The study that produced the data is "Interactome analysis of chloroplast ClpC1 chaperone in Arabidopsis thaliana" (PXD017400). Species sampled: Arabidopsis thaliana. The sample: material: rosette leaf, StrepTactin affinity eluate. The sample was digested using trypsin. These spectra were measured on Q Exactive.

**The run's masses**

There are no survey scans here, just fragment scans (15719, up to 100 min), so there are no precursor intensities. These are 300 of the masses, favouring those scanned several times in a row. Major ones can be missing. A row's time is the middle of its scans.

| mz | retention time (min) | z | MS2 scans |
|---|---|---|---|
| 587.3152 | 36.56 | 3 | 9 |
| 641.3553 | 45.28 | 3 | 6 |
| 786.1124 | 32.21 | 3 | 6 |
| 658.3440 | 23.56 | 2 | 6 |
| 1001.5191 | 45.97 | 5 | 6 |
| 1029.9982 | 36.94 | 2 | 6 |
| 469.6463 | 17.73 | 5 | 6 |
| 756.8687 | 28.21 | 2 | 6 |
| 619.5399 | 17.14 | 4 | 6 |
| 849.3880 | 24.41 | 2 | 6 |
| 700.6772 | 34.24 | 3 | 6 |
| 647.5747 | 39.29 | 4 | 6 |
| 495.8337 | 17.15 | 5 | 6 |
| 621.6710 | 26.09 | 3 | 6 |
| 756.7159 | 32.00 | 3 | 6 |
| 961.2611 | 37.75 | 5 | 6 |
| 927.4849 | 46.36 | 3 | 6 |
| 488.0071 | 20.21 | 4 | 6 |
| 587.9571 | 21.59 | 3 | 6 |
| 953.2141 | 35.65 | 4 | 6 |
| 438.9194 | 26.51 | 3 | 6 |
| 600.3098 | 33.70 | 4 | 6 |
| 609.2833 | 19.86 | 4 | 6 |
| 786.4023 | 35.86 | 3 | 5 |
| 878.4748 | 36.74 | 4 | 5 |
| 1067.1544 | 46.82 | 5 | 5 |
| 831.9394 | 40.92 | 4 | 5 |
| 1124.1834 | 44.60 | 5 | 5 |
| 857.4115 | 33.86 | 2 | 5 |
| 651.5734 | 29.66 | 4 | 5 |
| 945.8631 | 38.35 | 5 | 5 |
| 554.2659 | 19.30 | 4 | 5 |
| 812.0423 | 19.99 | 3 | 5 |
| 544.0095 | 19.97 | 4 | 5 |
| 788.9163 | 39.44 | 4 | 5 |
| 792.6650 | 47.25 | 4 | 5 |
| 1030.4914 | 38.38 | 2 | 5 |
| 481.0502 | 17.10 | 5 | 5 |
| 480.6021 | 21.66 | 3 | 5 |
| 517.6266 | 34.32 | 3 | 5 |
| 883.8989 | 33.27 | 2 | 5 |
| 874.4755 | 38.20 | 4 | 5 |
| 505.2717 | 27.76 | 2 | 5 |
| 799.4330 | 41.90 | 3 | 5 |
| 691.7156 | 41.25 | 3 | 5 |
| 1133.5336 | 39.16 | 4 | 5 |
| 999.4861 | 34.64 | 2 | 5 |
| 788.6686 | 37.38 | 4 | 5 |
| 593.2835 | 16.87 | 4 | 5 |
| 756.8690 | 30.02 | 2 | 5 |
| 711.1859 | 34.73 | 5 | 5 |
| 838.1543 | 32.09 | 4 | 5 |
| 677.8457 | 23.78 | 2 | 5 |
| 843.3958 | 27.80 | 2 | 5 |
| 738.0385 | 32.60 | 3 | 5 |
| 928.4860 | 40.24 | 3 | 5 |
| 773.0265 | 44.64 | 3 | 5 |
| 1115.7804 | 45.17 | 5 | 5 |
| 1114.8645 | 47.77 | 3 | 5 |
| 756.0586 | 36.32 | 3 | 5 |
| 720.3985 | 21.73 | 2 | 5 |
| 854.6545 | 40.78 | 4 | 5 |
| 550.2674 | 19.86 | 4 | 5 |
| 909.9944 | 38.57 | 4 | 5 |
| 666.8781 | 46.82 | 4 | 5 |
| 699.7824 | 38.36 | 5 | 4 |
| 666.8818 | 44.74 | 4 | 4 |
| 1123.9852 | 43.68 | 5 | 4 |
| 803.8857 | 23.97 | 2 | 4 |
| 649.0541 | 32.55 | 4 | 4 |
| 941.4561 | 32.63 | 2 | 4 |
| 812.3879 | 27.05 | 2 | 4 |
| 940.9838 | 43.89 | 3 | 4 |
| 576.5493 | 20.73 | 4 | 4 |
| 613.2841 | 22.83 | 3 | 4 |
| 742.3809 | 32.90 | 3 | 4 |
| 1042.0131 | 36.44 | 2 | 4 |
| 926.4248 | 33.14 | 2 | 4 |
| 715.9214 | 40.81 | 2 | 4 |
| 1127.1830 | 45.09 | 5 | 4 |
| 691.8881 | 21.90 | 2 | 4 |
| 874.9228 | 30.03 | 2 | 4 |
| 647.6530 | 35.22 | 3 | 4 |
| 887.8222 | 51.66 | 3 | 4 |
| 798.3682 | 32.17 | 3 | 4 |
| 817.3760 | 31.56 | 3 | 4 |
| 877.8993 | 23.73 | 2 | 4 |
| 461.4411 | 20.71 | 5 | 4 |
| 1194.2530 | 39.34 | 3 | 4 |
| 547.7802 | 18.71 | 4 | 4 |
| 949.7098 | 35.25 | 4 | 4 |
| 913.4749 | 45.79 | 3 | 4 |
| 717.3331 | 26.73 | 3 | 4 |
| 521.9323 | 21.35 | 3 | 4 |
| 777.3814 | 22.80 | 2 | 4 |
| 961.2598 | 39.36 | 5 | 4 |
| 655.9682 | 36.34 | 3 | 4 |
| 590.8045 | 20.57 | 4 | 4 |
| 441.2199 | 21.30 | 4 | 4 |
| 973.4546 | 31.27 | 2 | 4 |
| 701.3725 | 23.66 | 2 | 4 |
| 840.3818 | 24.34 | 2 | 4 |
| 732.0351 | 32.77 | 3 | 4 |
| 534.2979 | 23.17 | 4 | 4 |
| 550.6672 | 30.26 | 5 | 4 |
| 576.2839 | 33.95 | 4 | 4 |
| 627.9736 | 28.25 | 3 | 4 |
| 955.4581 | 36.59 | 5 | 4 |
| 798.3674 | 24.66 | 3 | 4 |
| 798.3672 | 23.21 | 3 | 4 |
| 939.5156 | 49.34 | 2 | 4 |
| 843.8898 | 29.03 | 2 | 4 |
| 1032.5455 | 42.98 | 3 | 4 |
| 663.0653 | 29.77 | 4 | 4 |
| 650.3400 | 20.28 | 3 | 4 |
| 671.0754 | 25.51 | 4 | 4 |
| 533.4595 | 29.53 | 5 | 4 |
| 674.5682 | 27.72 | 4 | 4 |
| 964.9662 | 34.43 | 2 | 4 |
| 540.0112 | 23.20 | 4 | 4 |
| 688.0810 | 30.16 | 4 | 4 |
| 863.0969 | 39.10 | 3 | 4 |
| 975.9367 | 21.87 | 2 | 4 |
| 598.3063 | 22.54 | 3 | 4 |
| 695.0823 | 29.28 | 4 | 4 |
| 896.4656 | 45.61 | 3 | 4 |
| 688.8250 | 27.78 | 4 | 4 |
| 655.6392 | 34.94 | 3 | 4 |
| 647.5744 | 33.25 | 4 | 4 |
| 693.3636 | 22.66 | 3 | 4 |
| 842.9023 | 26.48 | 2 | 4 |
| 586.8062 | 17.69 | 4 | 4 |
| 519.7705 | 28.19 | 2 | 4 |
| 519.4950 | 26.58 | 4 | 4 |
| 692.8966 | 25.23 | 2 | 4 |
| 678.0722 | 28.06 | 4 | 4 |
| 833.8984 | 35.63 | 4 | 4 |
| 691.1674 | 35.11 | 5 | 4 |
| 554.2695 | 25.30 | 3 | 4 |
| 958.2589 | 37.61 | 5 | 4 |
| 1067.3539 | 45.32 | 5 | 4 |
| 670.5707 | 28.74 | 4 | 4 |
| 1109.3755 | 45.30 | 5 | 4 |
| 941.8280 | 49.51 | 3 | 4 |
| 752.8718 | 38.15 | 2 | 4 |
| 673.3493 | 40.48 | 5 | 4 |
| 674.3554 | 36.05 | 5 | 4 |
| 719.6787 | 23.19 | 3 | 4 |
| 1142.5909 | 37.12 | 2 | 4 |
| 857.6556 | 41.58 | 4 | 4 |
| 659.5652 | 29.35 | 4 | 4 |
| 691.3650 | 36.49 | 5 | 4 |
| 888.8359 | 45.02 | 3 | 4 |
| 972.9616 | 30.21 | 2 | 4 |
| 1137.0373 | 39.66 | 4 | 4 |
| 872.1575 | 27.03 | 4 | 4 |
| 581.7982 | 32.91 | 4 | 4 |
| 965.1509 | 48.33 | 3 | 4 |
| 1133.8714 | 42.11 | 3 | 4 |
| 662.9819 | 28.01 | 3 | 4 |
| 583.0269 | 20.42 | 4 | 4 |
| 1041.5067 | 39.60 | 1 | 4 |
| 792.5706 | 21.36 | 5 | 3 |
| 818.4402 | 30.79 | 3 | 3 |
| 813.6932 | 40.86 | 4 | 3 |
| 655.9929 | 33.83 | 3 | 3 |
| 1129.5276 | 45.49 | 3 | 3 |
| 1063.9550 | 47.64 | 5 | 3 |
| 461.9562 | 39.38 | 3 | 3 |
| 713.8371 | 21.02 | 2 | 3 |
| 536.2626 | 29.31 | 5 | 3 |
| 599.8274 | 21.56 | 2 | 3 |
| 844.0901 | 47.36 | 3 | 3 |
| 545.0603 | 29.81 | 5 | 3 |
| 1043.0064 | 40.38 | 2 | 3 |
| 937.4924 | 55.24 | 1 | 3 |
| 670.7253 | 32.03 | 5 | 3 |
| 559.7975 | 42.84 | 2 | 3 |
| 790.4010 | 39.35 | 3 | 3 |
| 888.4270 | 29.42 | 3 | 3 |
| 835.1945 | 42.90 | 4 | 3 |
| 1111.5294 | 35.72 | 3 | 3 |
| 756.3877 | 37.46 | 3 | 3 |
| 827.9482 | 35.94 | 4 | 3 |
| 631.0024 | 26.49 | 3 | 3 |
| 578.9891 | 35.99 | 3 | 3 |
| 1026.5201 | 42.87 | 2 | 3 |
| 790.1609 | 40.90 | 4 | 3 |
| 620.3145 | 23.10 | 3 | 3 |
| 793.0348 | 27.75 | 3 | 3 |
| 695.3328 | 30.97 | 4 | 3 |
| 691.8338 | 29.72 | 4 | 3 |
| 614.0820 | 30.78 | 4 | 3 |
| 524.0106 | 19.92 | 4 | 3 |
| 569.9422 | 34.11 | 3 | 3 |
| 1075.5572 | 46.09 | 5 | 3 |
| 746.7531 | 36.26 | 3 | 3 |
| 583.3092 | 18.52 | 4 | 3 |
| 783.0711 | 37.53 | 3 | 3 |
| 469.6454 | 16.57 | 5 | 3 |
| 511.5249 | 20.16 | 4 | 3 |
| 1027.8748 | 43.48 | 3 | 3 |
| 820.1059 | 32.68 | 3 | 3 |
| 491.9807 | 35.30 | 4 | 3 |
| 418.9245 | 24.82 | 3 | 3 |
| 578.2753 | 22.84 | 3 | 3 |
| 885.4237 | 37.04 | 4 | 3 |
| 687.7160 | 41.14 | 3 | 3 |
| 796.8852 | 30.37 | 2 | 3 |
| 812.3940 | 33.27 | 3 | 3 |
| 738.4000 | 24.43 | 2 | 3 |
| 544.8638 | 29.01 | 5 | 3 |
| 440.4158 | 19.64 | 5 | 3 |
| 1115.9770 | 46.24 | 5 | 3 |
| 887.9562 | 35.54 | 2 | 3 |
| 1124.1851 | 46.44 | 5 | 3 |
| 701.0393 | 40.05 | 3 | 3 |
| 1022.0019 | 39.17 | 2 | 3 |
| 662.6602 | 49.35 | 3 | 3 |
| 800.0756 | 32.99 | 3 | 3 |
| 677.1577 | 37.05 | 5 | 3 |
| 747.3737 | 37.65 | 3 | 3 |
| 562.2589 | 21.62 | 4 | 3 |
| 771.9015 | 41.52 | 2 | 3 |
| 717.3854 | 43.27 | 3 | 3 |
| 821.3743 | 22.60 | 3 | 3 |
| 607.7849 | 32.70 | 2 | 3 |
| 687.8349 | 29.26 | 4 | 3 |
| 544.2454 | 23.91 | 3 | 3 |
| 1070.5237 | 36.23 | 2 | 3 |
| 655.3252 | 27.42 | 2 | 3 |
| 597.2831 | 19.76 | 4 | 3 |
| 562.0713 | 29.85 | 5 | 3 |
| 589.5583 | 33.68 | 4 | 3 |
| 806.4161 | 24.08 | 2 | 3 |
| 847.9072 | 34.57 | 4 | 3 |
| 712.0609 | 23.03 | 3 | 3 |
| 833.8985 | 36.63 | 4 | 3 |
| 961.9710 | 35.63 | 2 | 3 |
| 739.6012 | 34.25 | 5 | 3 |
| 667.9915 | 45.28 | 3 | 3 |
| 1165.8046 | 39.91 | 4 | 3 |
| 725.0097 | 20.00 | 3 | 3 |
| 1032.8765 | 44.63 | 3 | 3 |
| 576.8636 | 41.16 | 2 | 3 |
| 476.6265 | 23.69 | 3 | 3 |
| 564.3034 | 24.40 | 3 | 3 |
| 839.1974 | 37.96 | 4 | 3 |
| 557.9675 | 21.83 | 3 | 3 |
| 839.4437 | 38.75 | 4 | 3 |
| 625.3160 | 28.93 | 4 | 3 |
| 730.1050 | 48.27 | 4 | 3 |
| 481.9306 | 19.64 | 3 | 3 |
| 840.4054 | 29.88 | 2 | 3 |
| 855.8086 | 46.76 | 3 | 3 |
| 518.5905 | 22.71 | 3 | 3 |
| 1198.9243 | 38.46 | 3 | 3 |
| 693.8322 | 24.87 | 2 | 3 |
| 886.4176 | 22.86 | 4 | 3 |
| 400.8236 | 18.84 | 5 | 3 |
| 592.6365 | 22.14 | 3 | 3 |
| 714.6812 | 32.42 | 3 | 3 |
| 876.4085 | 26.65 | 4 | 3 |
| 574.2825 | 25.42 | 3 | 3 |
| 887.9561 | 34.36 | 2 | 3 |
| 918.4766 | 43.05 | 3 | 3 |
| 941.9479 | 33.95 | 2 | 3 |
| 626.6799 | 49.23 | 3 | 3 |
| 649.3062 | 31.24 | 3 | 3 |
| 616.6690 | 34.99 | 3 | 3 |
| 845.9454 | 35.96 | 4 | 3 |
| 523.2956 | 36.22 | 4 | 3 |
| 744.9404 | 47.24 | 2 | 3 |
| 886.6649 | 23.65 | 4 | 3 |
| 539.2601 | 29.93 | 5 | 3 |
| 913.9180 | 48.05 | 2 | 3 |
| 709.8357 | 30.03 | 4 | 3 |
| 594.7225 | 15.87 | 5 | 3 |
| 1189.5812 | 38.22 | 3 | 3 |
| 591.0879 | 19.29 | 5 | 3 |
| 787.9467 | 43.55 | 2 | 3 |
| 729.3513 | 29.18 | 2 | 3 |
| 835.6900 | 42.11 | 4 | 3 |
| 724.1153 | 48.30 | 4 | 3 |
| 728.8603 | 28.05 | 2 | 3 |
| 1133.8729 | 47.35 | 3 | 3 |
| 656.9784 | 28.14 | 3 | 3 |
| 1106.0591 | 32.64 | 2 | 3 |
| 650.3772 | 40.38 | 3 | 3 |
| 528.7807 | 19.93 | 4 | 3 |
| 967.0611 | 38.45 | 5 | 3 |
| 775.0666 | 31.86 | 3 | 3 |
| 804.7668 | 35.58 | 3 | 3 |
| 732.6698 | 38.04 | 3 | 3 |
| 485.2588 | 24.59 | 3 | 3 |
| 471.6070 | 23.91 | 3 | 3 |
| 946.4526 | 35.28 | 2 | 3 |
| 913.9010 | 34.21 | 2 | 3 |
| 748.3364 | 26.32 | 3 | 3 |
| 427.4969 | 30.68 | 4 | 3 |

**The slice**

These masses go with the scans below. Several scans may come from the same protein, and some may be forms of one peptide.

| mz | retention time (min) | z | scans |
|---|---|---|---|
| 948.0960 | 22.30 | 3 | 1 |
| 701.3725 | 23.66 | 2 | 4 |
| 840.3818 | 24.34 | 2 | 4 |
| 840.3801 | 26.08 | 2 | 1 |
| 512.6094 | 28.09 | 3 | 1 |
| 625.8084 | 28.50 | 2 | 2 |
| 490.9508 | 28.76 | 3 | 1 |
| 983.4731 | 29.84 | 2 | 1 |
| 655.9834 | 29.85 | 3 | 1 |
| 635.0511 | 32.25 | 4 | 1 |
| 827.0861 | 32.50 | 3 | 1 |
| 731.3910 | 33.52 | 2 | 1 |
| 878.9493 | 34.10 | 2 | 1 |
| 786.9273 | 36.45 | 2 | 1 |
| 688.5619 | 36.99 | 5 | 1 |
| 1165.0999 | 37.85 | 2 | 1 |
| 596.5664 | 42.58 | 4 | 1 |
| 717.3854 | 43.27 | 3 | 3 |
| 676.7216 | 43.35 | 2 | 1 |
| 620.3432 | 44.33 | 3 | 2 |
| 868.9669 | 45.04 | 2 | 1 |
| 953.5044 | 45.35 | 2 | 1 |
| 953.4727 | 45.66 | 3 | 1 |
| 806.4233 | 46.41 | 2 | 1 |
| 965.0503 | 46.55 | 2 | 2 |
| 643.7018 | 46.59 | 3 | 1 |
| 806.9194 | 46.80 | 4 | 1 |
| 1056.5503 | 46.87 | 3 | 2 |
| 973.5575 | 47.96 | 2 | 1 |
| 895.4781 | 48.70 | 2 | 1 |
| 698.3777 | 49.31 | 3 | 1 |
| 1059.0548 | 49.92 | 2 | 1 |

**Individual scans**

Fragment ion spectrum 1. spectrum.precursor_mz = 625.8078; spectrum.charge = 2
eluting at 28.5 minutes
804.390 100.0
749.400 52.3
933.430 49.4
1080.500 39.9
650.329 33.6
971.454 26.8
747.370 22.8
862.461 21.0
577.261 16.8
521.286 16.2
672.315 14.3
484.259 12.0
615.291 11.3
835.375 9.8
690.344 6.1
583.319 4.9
Peak labels: 577.26 [y5]; 690.34 [y6]; 747.37 [y7]; 804.39 [y8]; 933.43 [y9]; 1080.50 [y10]
Call: GIFEGGLESADR, 99%
From: Coatomer subunit alpha-1 (At1g62020, Q94A40)

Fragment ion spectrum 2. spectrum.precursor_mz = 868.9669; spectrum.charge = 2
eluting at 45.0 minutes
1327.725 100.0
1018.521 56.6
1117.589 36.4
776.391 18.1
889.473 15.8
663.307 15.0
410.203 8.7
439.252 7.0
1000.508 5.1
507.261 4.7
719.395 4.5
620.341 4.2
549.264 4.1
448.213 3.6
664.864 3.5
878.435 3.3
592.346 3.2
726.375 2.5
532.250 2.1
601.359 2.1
Peak labels: 448.21 [y4]; 549.26 [y5]; 663.31 [y6]; 776.39 [y7]; 889.47 [y8]; 1018.52 [y9]; 1117.59 [y10]; 1327.73 [y12]; 410.20 [b4]; 507.26 [b5]; 620.34 [b6]; 1000.51 [y9-H2O]; 592.35 [a6]; 439.25 [internal-PLVE]
Call: [Gln->pyro-Glu]-QAVQPLVEILNTGSER, 99%
From: Protein CELLULOSE SYNTHASE INTERACTIVE 1 (CSI1, F4IIM1)

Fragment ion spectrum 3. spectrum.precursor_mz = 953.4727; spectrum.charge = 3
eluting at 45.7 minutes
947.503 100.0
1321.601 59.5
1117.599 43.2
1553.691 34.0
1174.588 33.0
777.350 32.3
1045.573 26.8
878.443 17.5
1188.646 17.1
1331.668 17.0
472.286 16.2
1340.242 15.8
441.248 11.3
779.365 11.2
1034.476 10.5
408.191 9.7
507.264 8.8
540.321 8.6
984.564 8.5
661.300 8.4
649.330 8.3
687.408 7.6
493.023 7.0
Peak labels: 441.25 [y3]; 540.32 [y4]; 947.50 [y7]; 1117.60 [y9]; 1188.65 [y10]; 1034.48 [b9]; 1321.60 [b12]; 661.30 [b12++]; 1553.69 [b14-H2O]; 777.35 [b14-H2O++]; 408.19 [internal-PYF]; 507.26 [internal-VPYF]
Call: VEAEEHPEISEAYSVAAVPYFVFFK, 90%
From: Monothiol glutaredoxin-S17 (GRXS17, Q9ZPH2)

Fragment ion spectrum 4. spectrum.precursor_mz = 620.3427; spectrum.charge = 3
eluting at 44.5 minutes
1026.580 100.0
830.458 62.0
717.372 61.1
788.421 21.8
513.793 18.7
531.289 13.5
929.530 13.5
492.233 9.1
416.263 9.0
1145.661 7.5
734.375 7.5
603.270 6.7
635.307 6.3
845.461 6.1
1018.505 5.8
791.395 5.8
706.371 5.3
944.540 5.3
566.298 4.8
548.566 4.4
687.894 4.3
Peak labels: 416.26 [y3]; 531.29 [y4]; 717.37 [y5]; 830.46 [y6]; 929.53 [y7]; 1026.58 [y8]; 513.79 [y8++]; 635.31 [b6]; 734.38 [b7]
Call: IFSTEGVVPVLWDQLR, 99%
From: Protein CELLULOSE SYNTHASE INTERACTIVE 1 (CSI1, F4IIM1)

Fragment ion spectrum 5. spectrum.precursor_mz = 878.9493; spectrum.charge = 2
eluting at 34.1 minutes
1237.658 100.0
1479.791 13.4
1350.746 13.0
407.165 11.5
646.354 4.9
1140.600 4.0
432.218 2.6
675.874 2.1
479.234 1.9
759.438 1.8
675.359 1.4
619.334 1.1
Peak labels: 432.22 [y4]; 646.35 [y6]; 759.44 [y7]; 1140.60 [y11]; 1237.66 [y12]; 619.33 [y12++]; 1350.75 [y13]; 675.87 [y13++]; 1479.79 [y14]
Call: NYELPD[Dehydrated]GQVITIGAER, 35%
From: Actin-7 (ACT7, P53492) (or a close relative), if the peptide is right

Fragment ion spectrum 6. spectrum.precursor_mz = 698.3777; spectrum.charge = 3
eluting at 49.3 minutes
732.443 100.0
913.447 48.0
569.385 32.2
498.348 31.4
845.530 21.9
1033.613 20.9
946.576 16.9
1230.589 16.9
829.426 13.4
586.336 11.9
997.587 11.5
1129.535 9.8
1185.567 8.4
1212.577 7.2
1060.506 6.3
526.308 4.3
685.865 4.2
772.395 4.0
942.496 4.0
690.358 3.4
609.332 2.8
Peak labels: 498.35 [y4]; 569.39 [y5]; 732.44 [y6]; 845.53 [y7]; 946.58 [y8]; 1033.61 [y9]; 526.31 [b5]; 913.45 [b9]; 1060.51 [b10]; 1129.54 [b11-H2O]; 1230.59 [b12-H2O]
Call: VPIICTGNDFSTLYAPLIR, 90%
From: Ribulose bisphosphate carboxylase/oxygenase activase, chloroplastic (RCA, P10896)

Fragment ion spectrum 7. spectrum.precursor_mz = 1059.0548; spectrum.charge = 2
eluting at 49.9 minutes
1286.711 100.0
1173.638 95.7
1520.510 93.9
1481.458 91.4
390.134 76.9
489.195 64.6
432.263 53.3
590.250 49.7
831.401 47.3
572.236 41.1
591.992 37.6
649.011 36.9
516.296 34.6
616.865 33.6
Peak labels: 432.26 [y4]; 1173.64 [y11]; 1286.71 [y12]; 390.13 [b3]; 489.20 [b4]; 590.25 [b5]; 831.40 [b7]; 572.24 [b5-H2O]
Call: [Acetyl]-AM[Oxidation]EVTQLLINAQSIDGTVR, 90%
From: Importin subunit beta-1 (KPNB1, Q9FJD4)

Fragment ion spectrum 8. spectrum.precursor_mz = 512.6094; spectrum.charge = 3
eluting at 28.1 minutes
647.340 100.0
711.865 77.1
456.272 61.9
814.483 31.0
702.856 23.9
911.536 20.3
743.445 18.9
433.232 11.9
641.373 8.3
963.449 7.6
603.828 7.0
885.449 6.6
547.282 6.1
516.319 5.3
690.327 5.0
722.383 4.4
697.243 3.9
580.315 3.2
Peak labels: 580.32 [y4]; 433.23 [y6++]; 547.28 [y8++]; 603.83 [y9++]; 647.34 [y10++]; 711.87 [y11++]; 963.45 [y7-NH3]; 702.86 [y11-H2O++]
Call: IESLIDREYLER, 99%
From: Cullin-4 (CUL4, Q8LGH4)

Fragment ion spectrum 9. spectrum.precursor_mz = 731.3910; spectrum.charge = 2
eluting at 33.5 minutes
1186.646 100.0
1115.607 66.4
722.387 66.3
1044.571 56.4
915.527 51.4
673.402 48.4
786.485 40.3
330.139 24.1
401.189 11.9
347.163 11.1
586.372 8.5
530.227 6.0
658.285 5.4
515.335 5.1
Peak labels: 515.34 [y4]; 586.37 [y5]; 673.40 [y6]; 786.49 [y7]; 915.53 [y8]; 1044.57 [y9]; 1115.61 [y10]; 1186.65 [y11]; 530.23 [b5-NH3]; 658.29 [b6-H2O]; 722.39 [precursor-H2O++]
Call: QFAAEEISAQVLR, 99%
From: Heat shock 70 kDa protein 6, chloroplastic (HSP70-6, Q9STW6) (or a close relative)

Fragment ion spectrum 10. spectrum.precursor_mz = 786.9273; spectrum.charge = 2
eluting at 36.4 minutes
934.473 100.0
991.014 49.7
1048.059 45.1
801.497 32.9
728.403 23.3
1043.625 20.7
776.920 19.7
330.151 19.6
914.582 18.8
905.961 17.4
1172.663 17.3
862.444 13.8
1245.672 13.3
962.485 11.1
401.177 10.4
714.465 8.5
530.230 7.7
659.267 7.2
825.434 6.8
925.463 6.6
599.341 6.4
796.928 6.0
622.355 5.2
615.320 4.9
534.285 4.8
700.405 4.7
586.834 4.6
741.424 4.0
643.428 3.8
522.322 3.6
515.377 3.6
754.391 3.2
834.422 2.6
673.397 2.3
Peak labels: 643.43 [y5]; 714.47 [y6]; 801.50 [y7]; 914.58 [y8]; 1043.63 [y9]; 522.32 [y9++]; 1172.66 [y10]; 586.83 [y10++]; 622.36 [y11++]; 330.15 [b3]; 401.18 [b4]; 530.23 [b5]; 659.27 [b6]
Call: [Gln->pyro-Glu]-QFAAEEISAQVLRK, 99%
From: Heat shock 70 kDa protein 6, chloroplastic (HSP70-6, Q9STW6) (or a close relative)

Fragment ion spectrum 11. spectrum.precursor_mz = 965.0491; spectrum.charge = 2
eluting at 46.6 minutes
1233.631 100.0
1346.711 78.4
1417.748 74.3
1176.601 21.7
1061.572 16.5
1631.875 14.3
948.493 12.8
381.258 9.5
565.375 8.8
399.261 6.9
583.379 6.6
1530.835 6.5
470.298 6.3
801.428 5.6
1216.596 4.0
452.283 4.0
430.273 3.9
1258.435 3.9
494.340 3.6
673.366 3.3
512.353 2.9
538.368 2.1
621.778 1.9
Peak labels: 430.27 [y4]; 673.37 [y6]; 801.43 [y7]; 948.49 [y8]; 1061.57 [y9]; 1176.60 [y10]; 1233.63 [y11]; 1346.71 [y12]; 1417.75 [y13]; 1530.84 [y14]; 1631.88 [y15]; 399.26 [b4]; 512.35 [b5]; 583.38 [b6]; 1216.60 [y11-NH3]; 494.34 [b5-H2O]; 565.38 [b6-H2O]
Call: LLATLALGDLFQNEALAR, 99%
From: Protein CELLULOSE SYNTHASE INTERACTIVE 1 (CSI1, F4IIM1)

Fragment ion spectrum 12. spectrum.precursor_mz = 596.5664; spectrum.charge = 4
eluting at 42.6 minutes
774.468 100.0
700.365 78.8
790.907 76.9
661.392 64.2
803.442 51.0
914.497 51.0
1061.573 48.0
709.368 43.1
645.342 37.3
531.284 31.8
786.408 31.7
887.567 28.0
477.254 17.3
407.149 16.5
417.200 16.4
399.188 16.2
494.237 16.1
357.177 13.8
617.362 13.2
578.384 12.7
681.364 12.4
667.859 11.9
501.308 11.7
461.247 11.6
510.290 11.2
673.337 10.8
Peak labels: 510.29 [y4]; 786.41 [y6]; 914.50 [y7]; 1061.57 [y8]; 531.28 [y8++]; 645.34 [y10++]; 709.37 [y11++]; 790.91 [y12++]; 477.25 [b4]; 803.44 [b7]; 700.37 [y11-H2O++]; 357.18 [internal-ELN]; 494.24 [internal-HELN]
Call: LPHELNVYQDIFKEFYLSK, 90%
From: Cullin-4 (CUL4, Q8LGH4)

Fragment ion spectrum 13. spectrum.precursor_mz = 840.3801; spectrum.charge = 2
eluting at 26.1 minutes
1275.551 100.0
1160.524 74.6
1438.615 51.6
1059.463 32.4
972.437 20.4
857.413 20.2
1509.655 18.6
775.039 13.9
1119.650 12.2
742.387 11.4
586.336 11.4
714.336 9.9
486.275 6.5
Peak labels: 486.28 [y4]; 742.39 [y6]; 857.41 [y7]; 972.44 [y8]; 1059.46 [y9]; 1160.52 [y10]; 1275.55 [y11]; 1438.62 [y12]; 1509.66 [y13]
Call: GLAYDTSDDQQD[Dehydrated]ITR, 55% or GLAYDTSDDQQDIT[Dehydrated]R, 25%
The fragments leave the site open.
From: Ribulose bisphosphate carboxylase/oxygenase activase, chloroplastic (RCA, P10896)

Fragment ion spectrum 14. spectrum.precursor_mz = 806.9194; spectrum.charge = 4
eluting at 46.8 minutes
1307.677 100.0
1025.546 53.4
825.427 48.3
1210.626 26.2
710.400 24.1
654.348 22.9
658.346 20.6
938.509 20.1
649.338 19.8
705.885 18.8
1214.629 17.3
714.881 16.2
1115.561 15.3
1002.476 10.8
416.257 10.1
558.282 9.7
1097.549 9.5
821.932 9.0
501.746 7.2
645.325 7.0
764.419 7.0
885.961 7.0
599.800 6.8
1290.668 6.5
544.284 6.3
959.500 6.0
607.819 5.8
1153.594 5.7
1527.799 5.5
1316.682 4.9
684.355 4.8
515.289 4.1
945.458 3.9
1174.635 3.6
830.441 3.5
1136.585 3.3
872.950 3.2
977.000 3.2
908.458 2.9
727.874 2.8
Peak labels: 416.26 [y4]; 710.40 [y6]; 825.43 [y7]; 938.51 [y8]; 1025.55 [y9]; 1153.59 [y10]; 1210.63 [y11]; 1307.68 [y12]; 654.35 [y12++]; 727.87 [y13++]; 515.29 [b4]; 1002.48 [b8]; 501.75 [b8++]; 1115.56 [b9]; 558.28 [b9++]; 1214.63 [b10]; 607.82 [b10++]; 658.35 [b11++]; 714.88 [b12++]; 764.42 [b13++]; 821.93 [b14++]; 885.96 [b15++]; 959.50 [b16++]; 1136.59 [y10-NH3]; 1290.67 [y12-NH3]; 645.33 [y12-H2O++]; 1097.55 [b9-H2O]; 649.34 [b11-H2O++]; 705.89 [b12-H2O++]
Call: TDK[Carbamidomethyl]IKDEDIVTLVDQFPGQSIDFFGALR, 35% or TD[Carbamidomethyl]KIKDEDIVTLVDQFPGQSIDFFGALR, 10% or TDKIK[Carbamidomethyl]DEDIVTLVDQFPGQSIDFFGALR, 10% or TDKIKDED[Carbamidomethyl]IVTLVDQFPGQSIDFFGALR, 5%
The fragments leave the site open.
From: Ribulose bisphosphate carboxylase/oxygenase activase, chloroplastic (RCA, P10896), if the peptide is right

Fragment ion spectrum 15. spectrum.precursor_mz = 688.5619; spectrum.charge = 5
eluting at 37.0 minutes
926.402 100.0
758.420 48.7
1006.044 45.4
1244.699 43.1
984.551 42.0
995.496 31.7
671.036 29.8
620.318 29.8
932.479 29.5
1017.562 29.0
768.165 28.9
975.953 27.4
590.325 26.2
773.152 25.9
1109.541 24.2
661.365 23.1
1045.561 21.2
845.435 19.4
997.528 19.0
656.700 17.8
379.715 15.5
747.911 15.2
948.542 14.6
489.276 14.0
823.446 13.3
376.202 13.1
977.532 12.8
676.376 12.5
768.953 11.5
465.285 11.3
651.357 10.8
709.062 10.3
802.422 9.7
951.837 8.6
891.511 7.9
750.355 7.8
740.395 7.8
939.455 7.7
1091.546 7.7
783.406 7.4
Peak labels: -
Call: unidentified

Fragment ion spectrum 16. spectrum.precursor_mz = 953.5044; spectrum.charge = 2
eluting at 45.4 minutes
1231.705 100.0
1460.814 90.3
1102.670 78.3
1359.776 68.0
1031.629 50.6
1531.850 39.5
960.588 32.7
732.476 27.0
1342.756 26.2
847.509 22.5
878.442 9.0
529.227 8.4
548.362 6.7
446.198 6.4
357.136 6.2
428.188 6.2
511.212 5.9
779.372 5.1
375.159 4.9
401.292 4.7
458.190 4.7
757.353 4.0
Peak labels: 401.29 [y3]; 548.36 [y4]; 732.48 [y6]; 847.51 [y7]; 960.59 [y8]; 1031.63 [y9]; 1102.67 [y10]; 1231.71 [y11]; 1359.78 [y12]; 1460.81 [y13]; 1531.85 [y14]; 1342.76 [y12-NH3]; 357.14 [b4-H2O]; 529.23 [b6-H2O]
Call: TGSEATQEAALDALFLLR, 99%
From: Protein CELLULOSE SYNTHASE INTERACTIVE 1 (CSI1, F4IIM1)

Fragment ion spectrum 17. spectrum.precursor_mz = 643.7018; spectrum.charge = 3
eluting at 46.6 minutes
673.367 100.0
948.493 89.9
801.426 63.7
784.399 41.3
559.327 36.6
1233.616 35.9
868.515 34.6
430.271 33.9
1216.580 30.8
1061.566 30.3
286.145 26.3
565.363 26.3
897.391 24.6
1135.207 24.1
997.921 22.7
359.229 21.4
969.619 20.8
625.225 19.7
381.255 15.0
Same neutral mass as scan 11, at another charge and at about the same time. Shared peaks include that scan's y4, y6, y7, y8, y9 and y11.
Peak labels: 430.27 [y4]; 559.33 [y5]; 673.37 [y6]; 801.43 [y7]; 948.49 [y8]; 1061.57 [y9]; 1233.62 [y11]; 868.52 [b9]; 784.40 [y7-NH3]; 1216.58 [y11-NH3]; 381.26 [b4-H2O]; 565.36 [b6-H2O]
Call: LLATLALGDLFQNEALAR, 90%
From: Protein CELLULOSE SYNTHASE INTERACTIVE 1 (CSI1, F4IIM1)

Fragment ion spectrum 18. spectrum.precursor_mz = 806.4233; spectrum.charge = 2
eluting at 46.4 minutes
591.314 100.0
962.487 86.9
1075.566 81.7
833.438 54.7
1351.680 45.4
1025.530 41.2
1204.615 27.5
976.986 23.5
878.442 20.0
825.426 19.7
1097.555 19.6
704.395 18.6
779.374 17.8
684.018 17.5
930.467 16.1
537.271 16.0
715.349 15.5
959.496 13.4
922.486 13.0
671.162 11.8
Peak labels: 591.31 [y5]; 704.40 [y6]; 833.44 [y7]; 962.49 [y8]; 1075.57 [y9]; 1204.62 [y10]; 1351.68 [y11]; 537.27 [b4]
Call: FLFELEELPEAFK, 99%
From: Vacuolar sorting protein 18 (VPS18, F4IDS7)

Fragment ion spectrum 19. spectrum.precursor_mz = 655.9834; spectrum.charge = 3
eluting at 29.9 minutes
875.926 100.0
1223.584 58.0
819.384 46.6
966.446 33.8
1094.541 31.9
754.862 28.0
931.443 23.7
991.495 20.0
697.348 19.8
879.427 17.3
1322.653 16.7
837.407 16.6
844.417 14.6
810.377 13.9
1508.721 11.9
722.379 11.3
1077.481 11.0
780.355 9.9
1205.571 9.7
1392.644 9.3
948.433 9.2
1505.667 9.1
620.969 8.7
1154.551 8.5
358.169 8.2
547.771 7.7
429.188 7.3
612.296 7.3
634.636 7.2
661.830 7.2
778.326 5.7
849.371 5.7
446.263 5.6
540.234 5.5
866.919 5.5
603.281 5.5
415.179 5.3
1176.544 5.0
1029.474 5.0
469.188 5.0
Peak labels: 446.26 [y4]; 722.38 [y6]; 837.41 [y7]; 966.45 [y8]; 1094.54 [y9]; 547.77 [y9++]; 1223.58 [y10]; 612.30 [y10++]; 1322.65 [y11]; 661.83 [y11++]; 697.35 [y12++]; 1508.72 [y13]; 754.86 [y13++]; 819.38 [y14++]; 875.93 [y15++]; 948.43 [y8-H2O]; 1205.57 [y10-H2O]; 810.38 [y14-H2O++]; 866.92 [y15-H2O++]; 931.44 [y16-NH3++]
Call: SQLEDAVEKEDFEEAVK, 99%
From: Protein EXECUTER 2, chloroplastic (EX2, Q94AT5)

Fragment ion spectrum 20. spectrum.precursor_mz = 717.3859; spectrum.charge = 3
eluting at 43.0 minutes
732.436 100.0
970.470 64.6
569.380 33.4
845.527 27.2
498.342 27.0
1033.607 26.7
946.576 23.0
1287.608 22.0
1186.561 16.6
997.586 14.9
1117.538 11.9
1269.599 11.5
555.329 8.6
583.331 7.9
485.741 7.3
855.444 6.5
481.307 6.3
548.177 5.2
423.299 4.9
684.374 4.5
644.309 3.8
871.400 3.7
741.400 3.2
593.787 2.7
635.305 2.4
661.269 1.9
Relative to scan 6, the neutral mass is about 57.02 Da heavier. The peaks in common include that scan's y4, y5, y7, y8 and y9. Shifted by that mass: scan 6's b5 to 583.33, b9 to 970.47, b10 to 1117.54.
Peak labels: 498.34 [y4]; 569.38 [y5]; 845.53 [y7]; 946.58 [y8]; 1033.61 [y9]; 423.30 [b4]; 583.33 [b5]; 684.37 [b6]; 741.40 [b7]; 855.44 [b8]; 970.47 [b9]; 1117.54 [b10]; 1186.56 [b11-H2O]; 1287.61 [b12-H2O]
Call: VPIIC[Carbamidomethyl]TGNDFSTLYAPLIR, 98%
From: Ribulose bisphosphate carboxylase/oxygenase activase, chloroplastic (RCA, P10896)

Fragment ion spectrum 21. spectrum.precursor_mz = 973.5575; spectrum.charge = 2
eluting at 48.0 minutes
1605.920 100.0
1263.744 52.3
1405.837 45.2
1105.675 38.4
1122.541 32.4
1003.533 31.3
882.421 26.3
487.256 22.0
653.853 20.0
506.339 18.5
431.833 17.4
Peak labels: 506.34 [y4]; 1105.68 [y9]; 1263.74 [y11]; 1605.92 [y15]; 487.26 [internal-PLFE]
Call: QLVAEAAGTPLFEIFVIK, 60%
From: Protein EXECUTER 2, chloroplastic (EX2, Q94AT5), if the peptide is right

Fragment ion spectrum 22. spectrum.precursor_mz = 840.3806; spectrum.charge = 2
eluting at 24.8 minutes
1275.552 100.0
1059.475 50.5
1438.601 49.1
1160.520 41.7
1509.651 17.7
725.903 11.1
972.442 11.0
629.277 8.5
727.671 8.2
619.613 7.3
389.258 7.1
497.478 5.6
Peak labels: 972.44 [y8]; 1059.48 [y9]; 1160.52 [y10]; 1275.55 [y11]; 1509.65 [y13]; 629.28 [y11-H2O++]
Call: GLAYDTSDDQQD[Dehydrated]ITR, 30% or GLAYDTSD[Dehydrated]DQQDITR, 25% or GLAYDTSDD[Dehydrated]QQDITR, 25%
The fragments leave the site open.
From: Ribulose bisphosphate carboxylase/oxygenase activase, chloroplastic (RCA, P10896)

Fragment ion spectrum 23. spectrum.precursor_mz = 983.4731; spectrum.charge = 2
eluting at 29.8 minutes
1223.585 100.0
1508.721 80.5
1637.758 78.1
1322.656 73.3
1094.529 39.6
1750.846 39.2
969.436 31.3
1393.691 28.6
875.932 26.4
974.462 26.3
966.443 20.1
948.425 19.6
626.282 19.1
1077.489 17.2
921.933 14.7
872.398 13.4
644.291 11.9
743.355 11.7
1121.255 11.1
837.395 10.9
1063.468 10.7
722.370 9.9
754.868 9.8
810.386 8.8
The same neutral mass as scan 19, in a different charge state and at about the same time. Shared peaks include scan 19's y7, y8, y9, y10, y11, y13, y13++ and y15++.
Peak labels: 722.37 [y6]; 837.40 [y7]; 966.44 [y8]; 1094.53 [y9]; 1223.59 [y10]; 1322.66 [y11]; 1393.69 [y12]; 1508.72 [y13]; 754.87 [y13++]; 1637.76 [y14]; 1750.85 [y15]; 875.93 [y15++]; 644.29 [b6]; 743.36 [b7]; 872.40 [b8]; 948.43 [y8-H2O]; 810.39 [y14-H2O++]; 626.28 [b6-H2O]; 974.46 [precursor-H2O++]
Call: SQLEDAVEKEDFEEAVK, 99%
From: Protein EXECUTER 2, chloroplastic (EX2, Q94AT5)

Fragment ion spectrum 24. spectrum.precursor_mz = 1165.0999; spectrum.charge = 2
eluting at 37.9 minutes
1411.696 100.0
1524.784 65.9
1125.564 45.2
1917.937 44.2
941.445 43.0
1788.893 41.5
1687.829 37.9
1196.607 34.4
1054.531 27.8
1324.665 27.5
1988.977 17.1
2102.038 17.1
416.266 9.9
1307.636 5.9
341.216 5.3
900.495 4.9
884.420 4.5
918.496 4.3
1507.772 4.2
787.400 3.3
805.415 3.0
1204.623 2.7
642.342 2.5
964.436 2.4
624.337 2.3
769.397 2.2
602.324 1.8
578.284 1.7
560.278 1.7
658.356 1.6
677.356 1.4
Peak labels: 416.27 [y4]; 769.40 [y8]; 884.42 [y9]; 941.45 [y10]; 1054.53 [y11]; 1125.56 [y12]; 1196.61 [y13]; 1324.67 [y14]; 1411.70 [y15]; 1524.78 [y16]; 1687.83 [y17]; 1788.89 [y18]; 1917.94 [y19]; 1988.98 [y20]; 2102.04 [y21]; 341.22 [b3]; 642.34 [b6]; 805.42 [b7]; 918.50 [b8]; 1204.62 [b11]; 1307.64 [y14-NH3]; 1507.77 [y16-NH3]; 624.34 [b6-H2O]; 787.40 [b7-H2O]; 900.50 [b8-H2O]
Call: VQLAETYLSQAALGDANAD[Dehydrated]AIGR, 45% or VQLAETYLSQAALGD[Dehydrated]ANADAIGR, 25%
The fragments leave the site open.
From: Ribulose bisphosphate carboxylase/oxygenase activase, chloroplastic (RCA, P10896), if the peptide is right

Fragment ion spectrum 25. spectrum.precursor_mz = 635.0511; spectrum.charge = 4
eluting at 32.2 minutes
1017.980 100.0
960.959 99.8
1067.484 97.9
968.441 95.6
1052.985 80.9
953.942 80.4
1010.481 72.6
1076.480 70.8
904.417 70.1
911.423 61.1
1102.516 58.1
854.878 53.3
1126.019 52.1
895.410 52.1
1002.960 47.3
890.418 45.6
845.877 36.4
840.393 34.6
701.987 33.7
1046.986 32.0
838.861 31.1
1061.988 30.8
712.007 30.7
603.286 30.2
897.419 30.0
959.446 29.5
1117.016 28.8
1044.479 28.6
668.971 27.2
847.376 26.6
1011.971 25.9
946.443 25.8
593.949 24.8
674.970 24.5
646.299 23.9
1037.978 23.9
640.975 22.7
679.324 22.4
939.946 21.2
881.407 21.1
Peak labels: -
Call: none found

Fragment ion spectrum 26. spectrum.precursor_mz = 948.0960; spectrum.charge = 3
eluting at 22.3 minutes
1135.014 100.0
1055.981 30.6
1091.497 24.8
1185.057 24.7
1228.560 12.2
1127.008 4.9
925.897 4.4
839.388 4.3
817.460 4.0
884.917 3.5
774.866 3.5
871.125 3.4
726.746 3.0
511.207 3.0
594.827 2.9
Peak labels: 817.46 [y8]; 774.87 [y14++]; 839.39 [y15++]; 1055.98 [y20++]; 1091.50 [y21++]; 1135.01 [y22++]
Call: ASDNSVSASSSTAERESDEDSSNALAVR, 60%
From: E3 ubiquitin-protein ligase UPL2 (UPL2, Q8H0T4), if the peptide is right

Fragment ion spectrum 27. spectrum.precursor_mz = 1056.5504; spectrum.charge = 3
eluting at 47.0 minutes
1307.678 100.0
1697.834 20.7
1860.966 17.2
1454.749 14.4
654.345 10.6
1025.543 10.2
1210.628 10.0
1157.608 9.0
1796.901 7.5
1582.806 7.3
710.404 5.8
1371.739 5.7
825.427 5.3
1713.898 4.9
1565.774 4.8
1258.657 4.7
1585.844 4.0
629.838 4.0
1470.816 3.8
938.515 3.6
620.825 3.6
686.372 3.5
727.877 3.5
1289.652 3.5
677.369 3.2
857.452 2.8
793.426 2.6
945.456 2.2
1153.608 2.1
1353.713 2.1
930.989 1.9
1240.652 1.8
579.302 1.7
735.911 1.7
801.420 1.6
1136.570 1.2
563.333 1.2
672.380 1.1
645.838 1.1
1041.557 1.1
Peak labels: 563.33 [y5]; 710.40 [y6]; 825.43 [y7]; 938.52 [y8]; 1025.54 [y9]; 1153.61 [y10]; 1210.63 [y11]; 1307.68 [y12]; 654.35 [y12++]; 1454.75 [y13]; 727.88 [y13++]; 1582.81 [y14]; 1697.83 [y15]; 1796.90 [y16]; 945.46 [b8]; 1157.61 [b10]; 579.30 [b10++]; 1258.66 [b11]; 629.84 [b11++]; 1371.74 [b12]; 686.37 [b12++]; 1470.82 [b13]; 735.91 [b13++]; 1585.84 [b14]; 793.43 [b14++]; 1713.90 [b15]; 857.45 [b15++]; 1860.97 [b16]; 930.99 [b16++]; 1136.57 [y10-NH3]; 645.84 [y12-NH3++]; 1565.77 [y14-NH3]; 1240.65 [b11-H2O]; 620.83 [b11-H2O++]; 677.37 [b12-H2O++]
Call: TDKIKDEDIVTLVDQFPGQSIDFFGALR, 99%
From: Ribulose bisphosphate carboxylase/oxygenase activase, chloroplastic (RCA, P10896)

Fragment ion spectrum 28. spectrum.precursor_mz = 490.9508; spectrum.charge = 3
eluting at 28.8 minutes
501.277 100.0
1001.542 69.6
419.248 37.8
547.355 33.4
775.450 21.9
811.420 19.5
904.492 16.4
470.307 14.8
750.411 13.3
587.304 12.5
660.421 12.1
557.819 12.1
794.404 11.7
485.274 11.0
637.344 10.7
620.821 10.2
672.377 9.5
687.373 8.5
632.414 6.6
Peak labels: 660.42 [y5]; 775.45 [y6]; 904.49 [y7]; 1001.54 [y8]; 501.28 [y8++]; 557.82 [y9++]; 811.42 [b7]; 794.40 [b7-NH3]; 485.27 [precursor-NH3+++]
Call: KLDIPEDIKFPR, 99%
From: Disease resistance protein ADR2 (ADR2, Q9C7X0)

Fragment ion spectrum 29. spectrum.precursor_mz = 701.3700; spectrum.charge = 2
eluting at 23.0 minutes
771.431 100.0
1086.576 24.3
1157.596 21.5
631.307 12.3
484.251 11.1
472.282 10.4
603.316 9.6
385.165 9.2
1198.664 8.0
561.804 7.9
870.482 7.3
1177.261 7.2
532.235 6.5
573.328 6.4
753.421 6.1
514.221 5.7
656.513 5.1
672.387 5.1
Peak labels: 771.43 [y7]; 870.48 [y8]; 1086.58 [y10]; 1157.60 [y11]; 532.24 [b5]; 631.31 [b6]; 753.42 [y7-H2O]; 514.22 [b5-H2O]
Call: FPASEVPPTETVK, 90%
From: MAR-binding filament-like protein (At2g14910, O82329)

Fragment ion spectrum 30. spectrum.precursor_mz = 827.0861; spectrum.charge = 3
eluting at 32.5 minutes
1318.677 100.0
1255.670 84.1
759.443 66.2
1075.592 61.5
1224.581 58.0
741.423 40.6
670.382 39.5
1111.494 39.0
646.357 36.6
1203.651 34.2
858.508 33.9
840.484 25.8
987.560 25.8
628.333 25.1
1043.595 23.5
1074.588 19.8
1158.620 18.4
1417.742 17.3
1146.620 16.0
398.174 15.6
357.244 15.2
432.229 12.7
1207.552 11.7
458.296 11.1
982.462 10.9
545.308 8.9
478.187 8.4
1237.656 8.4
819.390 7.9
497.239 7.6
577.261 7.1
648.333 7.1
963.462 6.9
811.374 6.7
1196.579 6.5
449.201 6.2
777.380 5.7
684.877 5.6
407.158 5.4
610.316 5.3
Peak labels: 432.23 [y4]; 545.31 [y5]; 646.36 [y6]; 759.44 [y7]; 858.51 [y8]; 1043.60 [y10]; 1158.62 [y11]; 1255.67 [y12]; 628.33 [y12++]; 684.88 [y13++]; 819.39 [b8]; 982.46 [b9]; 1111.49 [b10]; 1224.58 [b11]; 811.37 [b15++]; 741.42 [y7-H2O]; 1237.66 [y12-H2O]; 1207.55 [b11-NH3]; 407.16 [internal-NYE]; 497.24 [internal-PDGQV]
Call: SSSSVEKNYELPDGQVITIGAER, 99%
From: Actin-7 (ACT7, P53492)

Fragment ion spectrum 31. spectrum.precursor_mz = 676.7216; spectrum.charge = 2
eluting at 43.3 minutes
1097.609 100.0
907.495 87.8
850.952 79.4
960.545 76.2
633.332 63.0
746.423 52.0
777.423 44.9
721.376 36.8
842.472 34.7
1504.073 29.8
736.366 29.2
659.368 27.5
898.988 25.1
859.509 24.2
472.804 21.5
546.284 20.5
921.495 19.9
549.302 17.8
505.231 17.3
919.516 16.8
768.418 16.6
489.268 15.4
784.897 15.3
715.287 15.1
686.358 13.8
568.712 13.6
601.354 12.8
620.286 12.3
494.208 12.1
Peak labels: -
Call: no peptide assigned

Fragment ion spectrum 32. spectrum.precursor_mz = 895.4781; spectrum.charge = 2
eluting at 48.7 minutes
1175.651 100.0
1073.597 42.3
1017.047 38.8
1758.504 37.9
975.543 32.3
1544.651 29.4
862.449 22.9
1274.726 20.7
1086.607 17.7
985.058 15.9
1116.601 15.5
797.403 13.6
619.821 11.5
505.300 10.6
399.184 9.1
Peak labels: 505.30 [y5]; 862.45 [y8]; 975.54 [y9]; 1175.65 [y11]; 1274.73 [y12]; 797.40 [b8-H2O]
Call: GLETDVTVLDEILSSAK, 90%
From: DExH-box ATP-dependent RNA helicase DExH11 (SKI2, F4JAA5)

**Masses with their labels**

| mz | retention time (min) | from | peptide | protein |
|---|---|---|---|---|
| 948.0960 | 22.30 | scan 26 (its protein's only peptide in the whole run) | ASDNSVSASSSTAERESDEDSSNALAVR (uncertain) | UPL2, if the peptide is right (rests on one peptide) |
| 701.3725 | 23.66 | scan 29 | FPASEVPPTETVK | MAR-binding filament-like protein (O82329) |
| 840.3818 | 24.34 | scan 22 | GLAYDTSDDQQD[Dehydrated]ITR (site uncertain) | RCA |
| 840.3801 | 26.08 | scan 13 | GLAYDTSDDQQD[Dehydrated]ITR (site uncertain) | RCA |
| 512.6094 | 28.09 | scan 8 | IESLIDREYLER | CUL4 |
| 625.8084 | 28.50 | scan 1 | GIFEGGLESADR | At1g62020 |
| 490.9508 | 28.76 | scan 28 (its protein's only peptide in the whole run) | KLDIPEDIKFPR | ADR2 (rests on one peptide) |
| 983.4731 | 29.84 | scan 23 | SQLEDAVEKEDFEEAVK | EX2 |
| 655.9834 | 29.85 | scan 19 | SQLEDAVEKEDFEEAVK | EX2 |
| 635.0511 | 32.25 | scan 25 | not assigned | - |
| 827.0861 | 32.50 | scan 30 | SSSSVEKNYELPDGQVITIGAER | ACT7 |
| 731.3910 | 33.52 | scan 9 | QFAAEEISAQVLR | HSP70-6 (or a close relative) |
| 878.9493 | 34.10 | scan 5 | NYELPD[Dehydrated]GQVITIGAER (only a guess) | ACT7 (or a close relative), if the peptide is right |
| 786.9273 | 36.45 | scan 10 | [Gln->pyro-Glu]-QFAAEEISAQVLRK | HSP70-6 (or a close relative) |
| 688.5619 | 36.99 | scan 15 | not assigned | - |
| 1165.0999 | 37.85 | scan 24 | VQLAETYLSQAALGDANAD[Dehydrated]AIGR (only a guess) | RCA, if the peptide is right |
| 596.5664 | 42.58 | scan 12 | LPHELNVYQDIFKEFYLSK | CUL4 |
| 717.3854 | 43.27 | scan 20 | VPIIC[Carbamidomethyl]TGNDFSTLYAPLIR | RCA |
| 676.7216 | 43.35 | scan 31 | not assigned | - |
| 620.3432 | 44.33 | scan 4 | IFSTEGVVPVLWDQLR | CSI1 |
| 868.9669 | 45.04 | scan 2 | [Gln->pyro-Glu]-QAVQPLVEILNTGSER | CSI1 |
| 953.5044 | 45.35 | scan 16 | TGSEATQEAALDALFLLR | CSI1 |
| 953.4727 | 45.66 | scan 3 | VEAEEHPEISEAYSVAAVPYFVFFK | GRXS17 |
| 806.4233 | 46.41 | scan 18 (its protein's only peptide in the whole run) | FLFELEELPEAFK | VPS18 (rests on one peptide) |
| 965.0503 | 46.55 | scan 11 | LLATLALGDLFQNEALAR | CSI1 |
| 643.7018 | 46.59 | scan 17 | LLATLALGDLFQNEALAR | CSI1 |
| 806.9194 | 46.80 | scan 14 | TDK[Carbamidomethyl]IKDEDIVTLVDQFPGQSIDFFGALR (only a guess) | RCA, if the peptide is right |
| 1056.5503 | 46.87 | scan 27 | TDKIKDEDIVTLVDQFPGQSIDFFGALR | RCA |
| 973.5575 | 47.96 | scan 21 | QLVAEAAGTPLFEIFVIK (uncertain) | EX2, if the peptide is right |
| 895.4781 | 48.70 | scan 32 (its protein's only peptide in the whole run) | GLETDVTVLDEILSSAK | SKI2 (rests on one peptide) |
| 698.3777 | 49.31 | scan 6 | VPIICTGNDFSTLYAPLIR | RCA |
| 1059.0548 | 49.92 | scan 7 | [Acetyl]-AM[Oxidation]EVTQLLINAQSIDGTVR | KPNB1 |

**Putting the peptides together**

- Scans 2, 4, 11, 16 and 17: 4 peptides of Protein CELLULOSE SYNTHASE INTERACTIVE 1 (CSI1, F4IIM1). These scans cover residues 187-202, 1323-1338, 1802-1819 and 1964-1981 of its 2150 residues.
- Scans 6, 13, 20, 22 and 27: 3 peptides of Ribulose bisphosphate carboxylase/oxygenase activase, chloroplastic (RCA, P10896). These scans cover residues 73-87, 278-296 and 322-349 of its 474 residues. Scans 14 and 24 may belong here too.
- Scans 8 and 12: 2 peptides of Cullin-4 (CUL4, Q8LGH4). These scans cover residues 576-594 and 769-780 of its 792 residues.
- Scans 9 and 10: 2 peptides of Heat shock 70 kDa protein 6, chloroplastic (HSP70-6, Q9STW6). These scans cover residues 185-198 of its 718 residues. Each could also come from a close relative.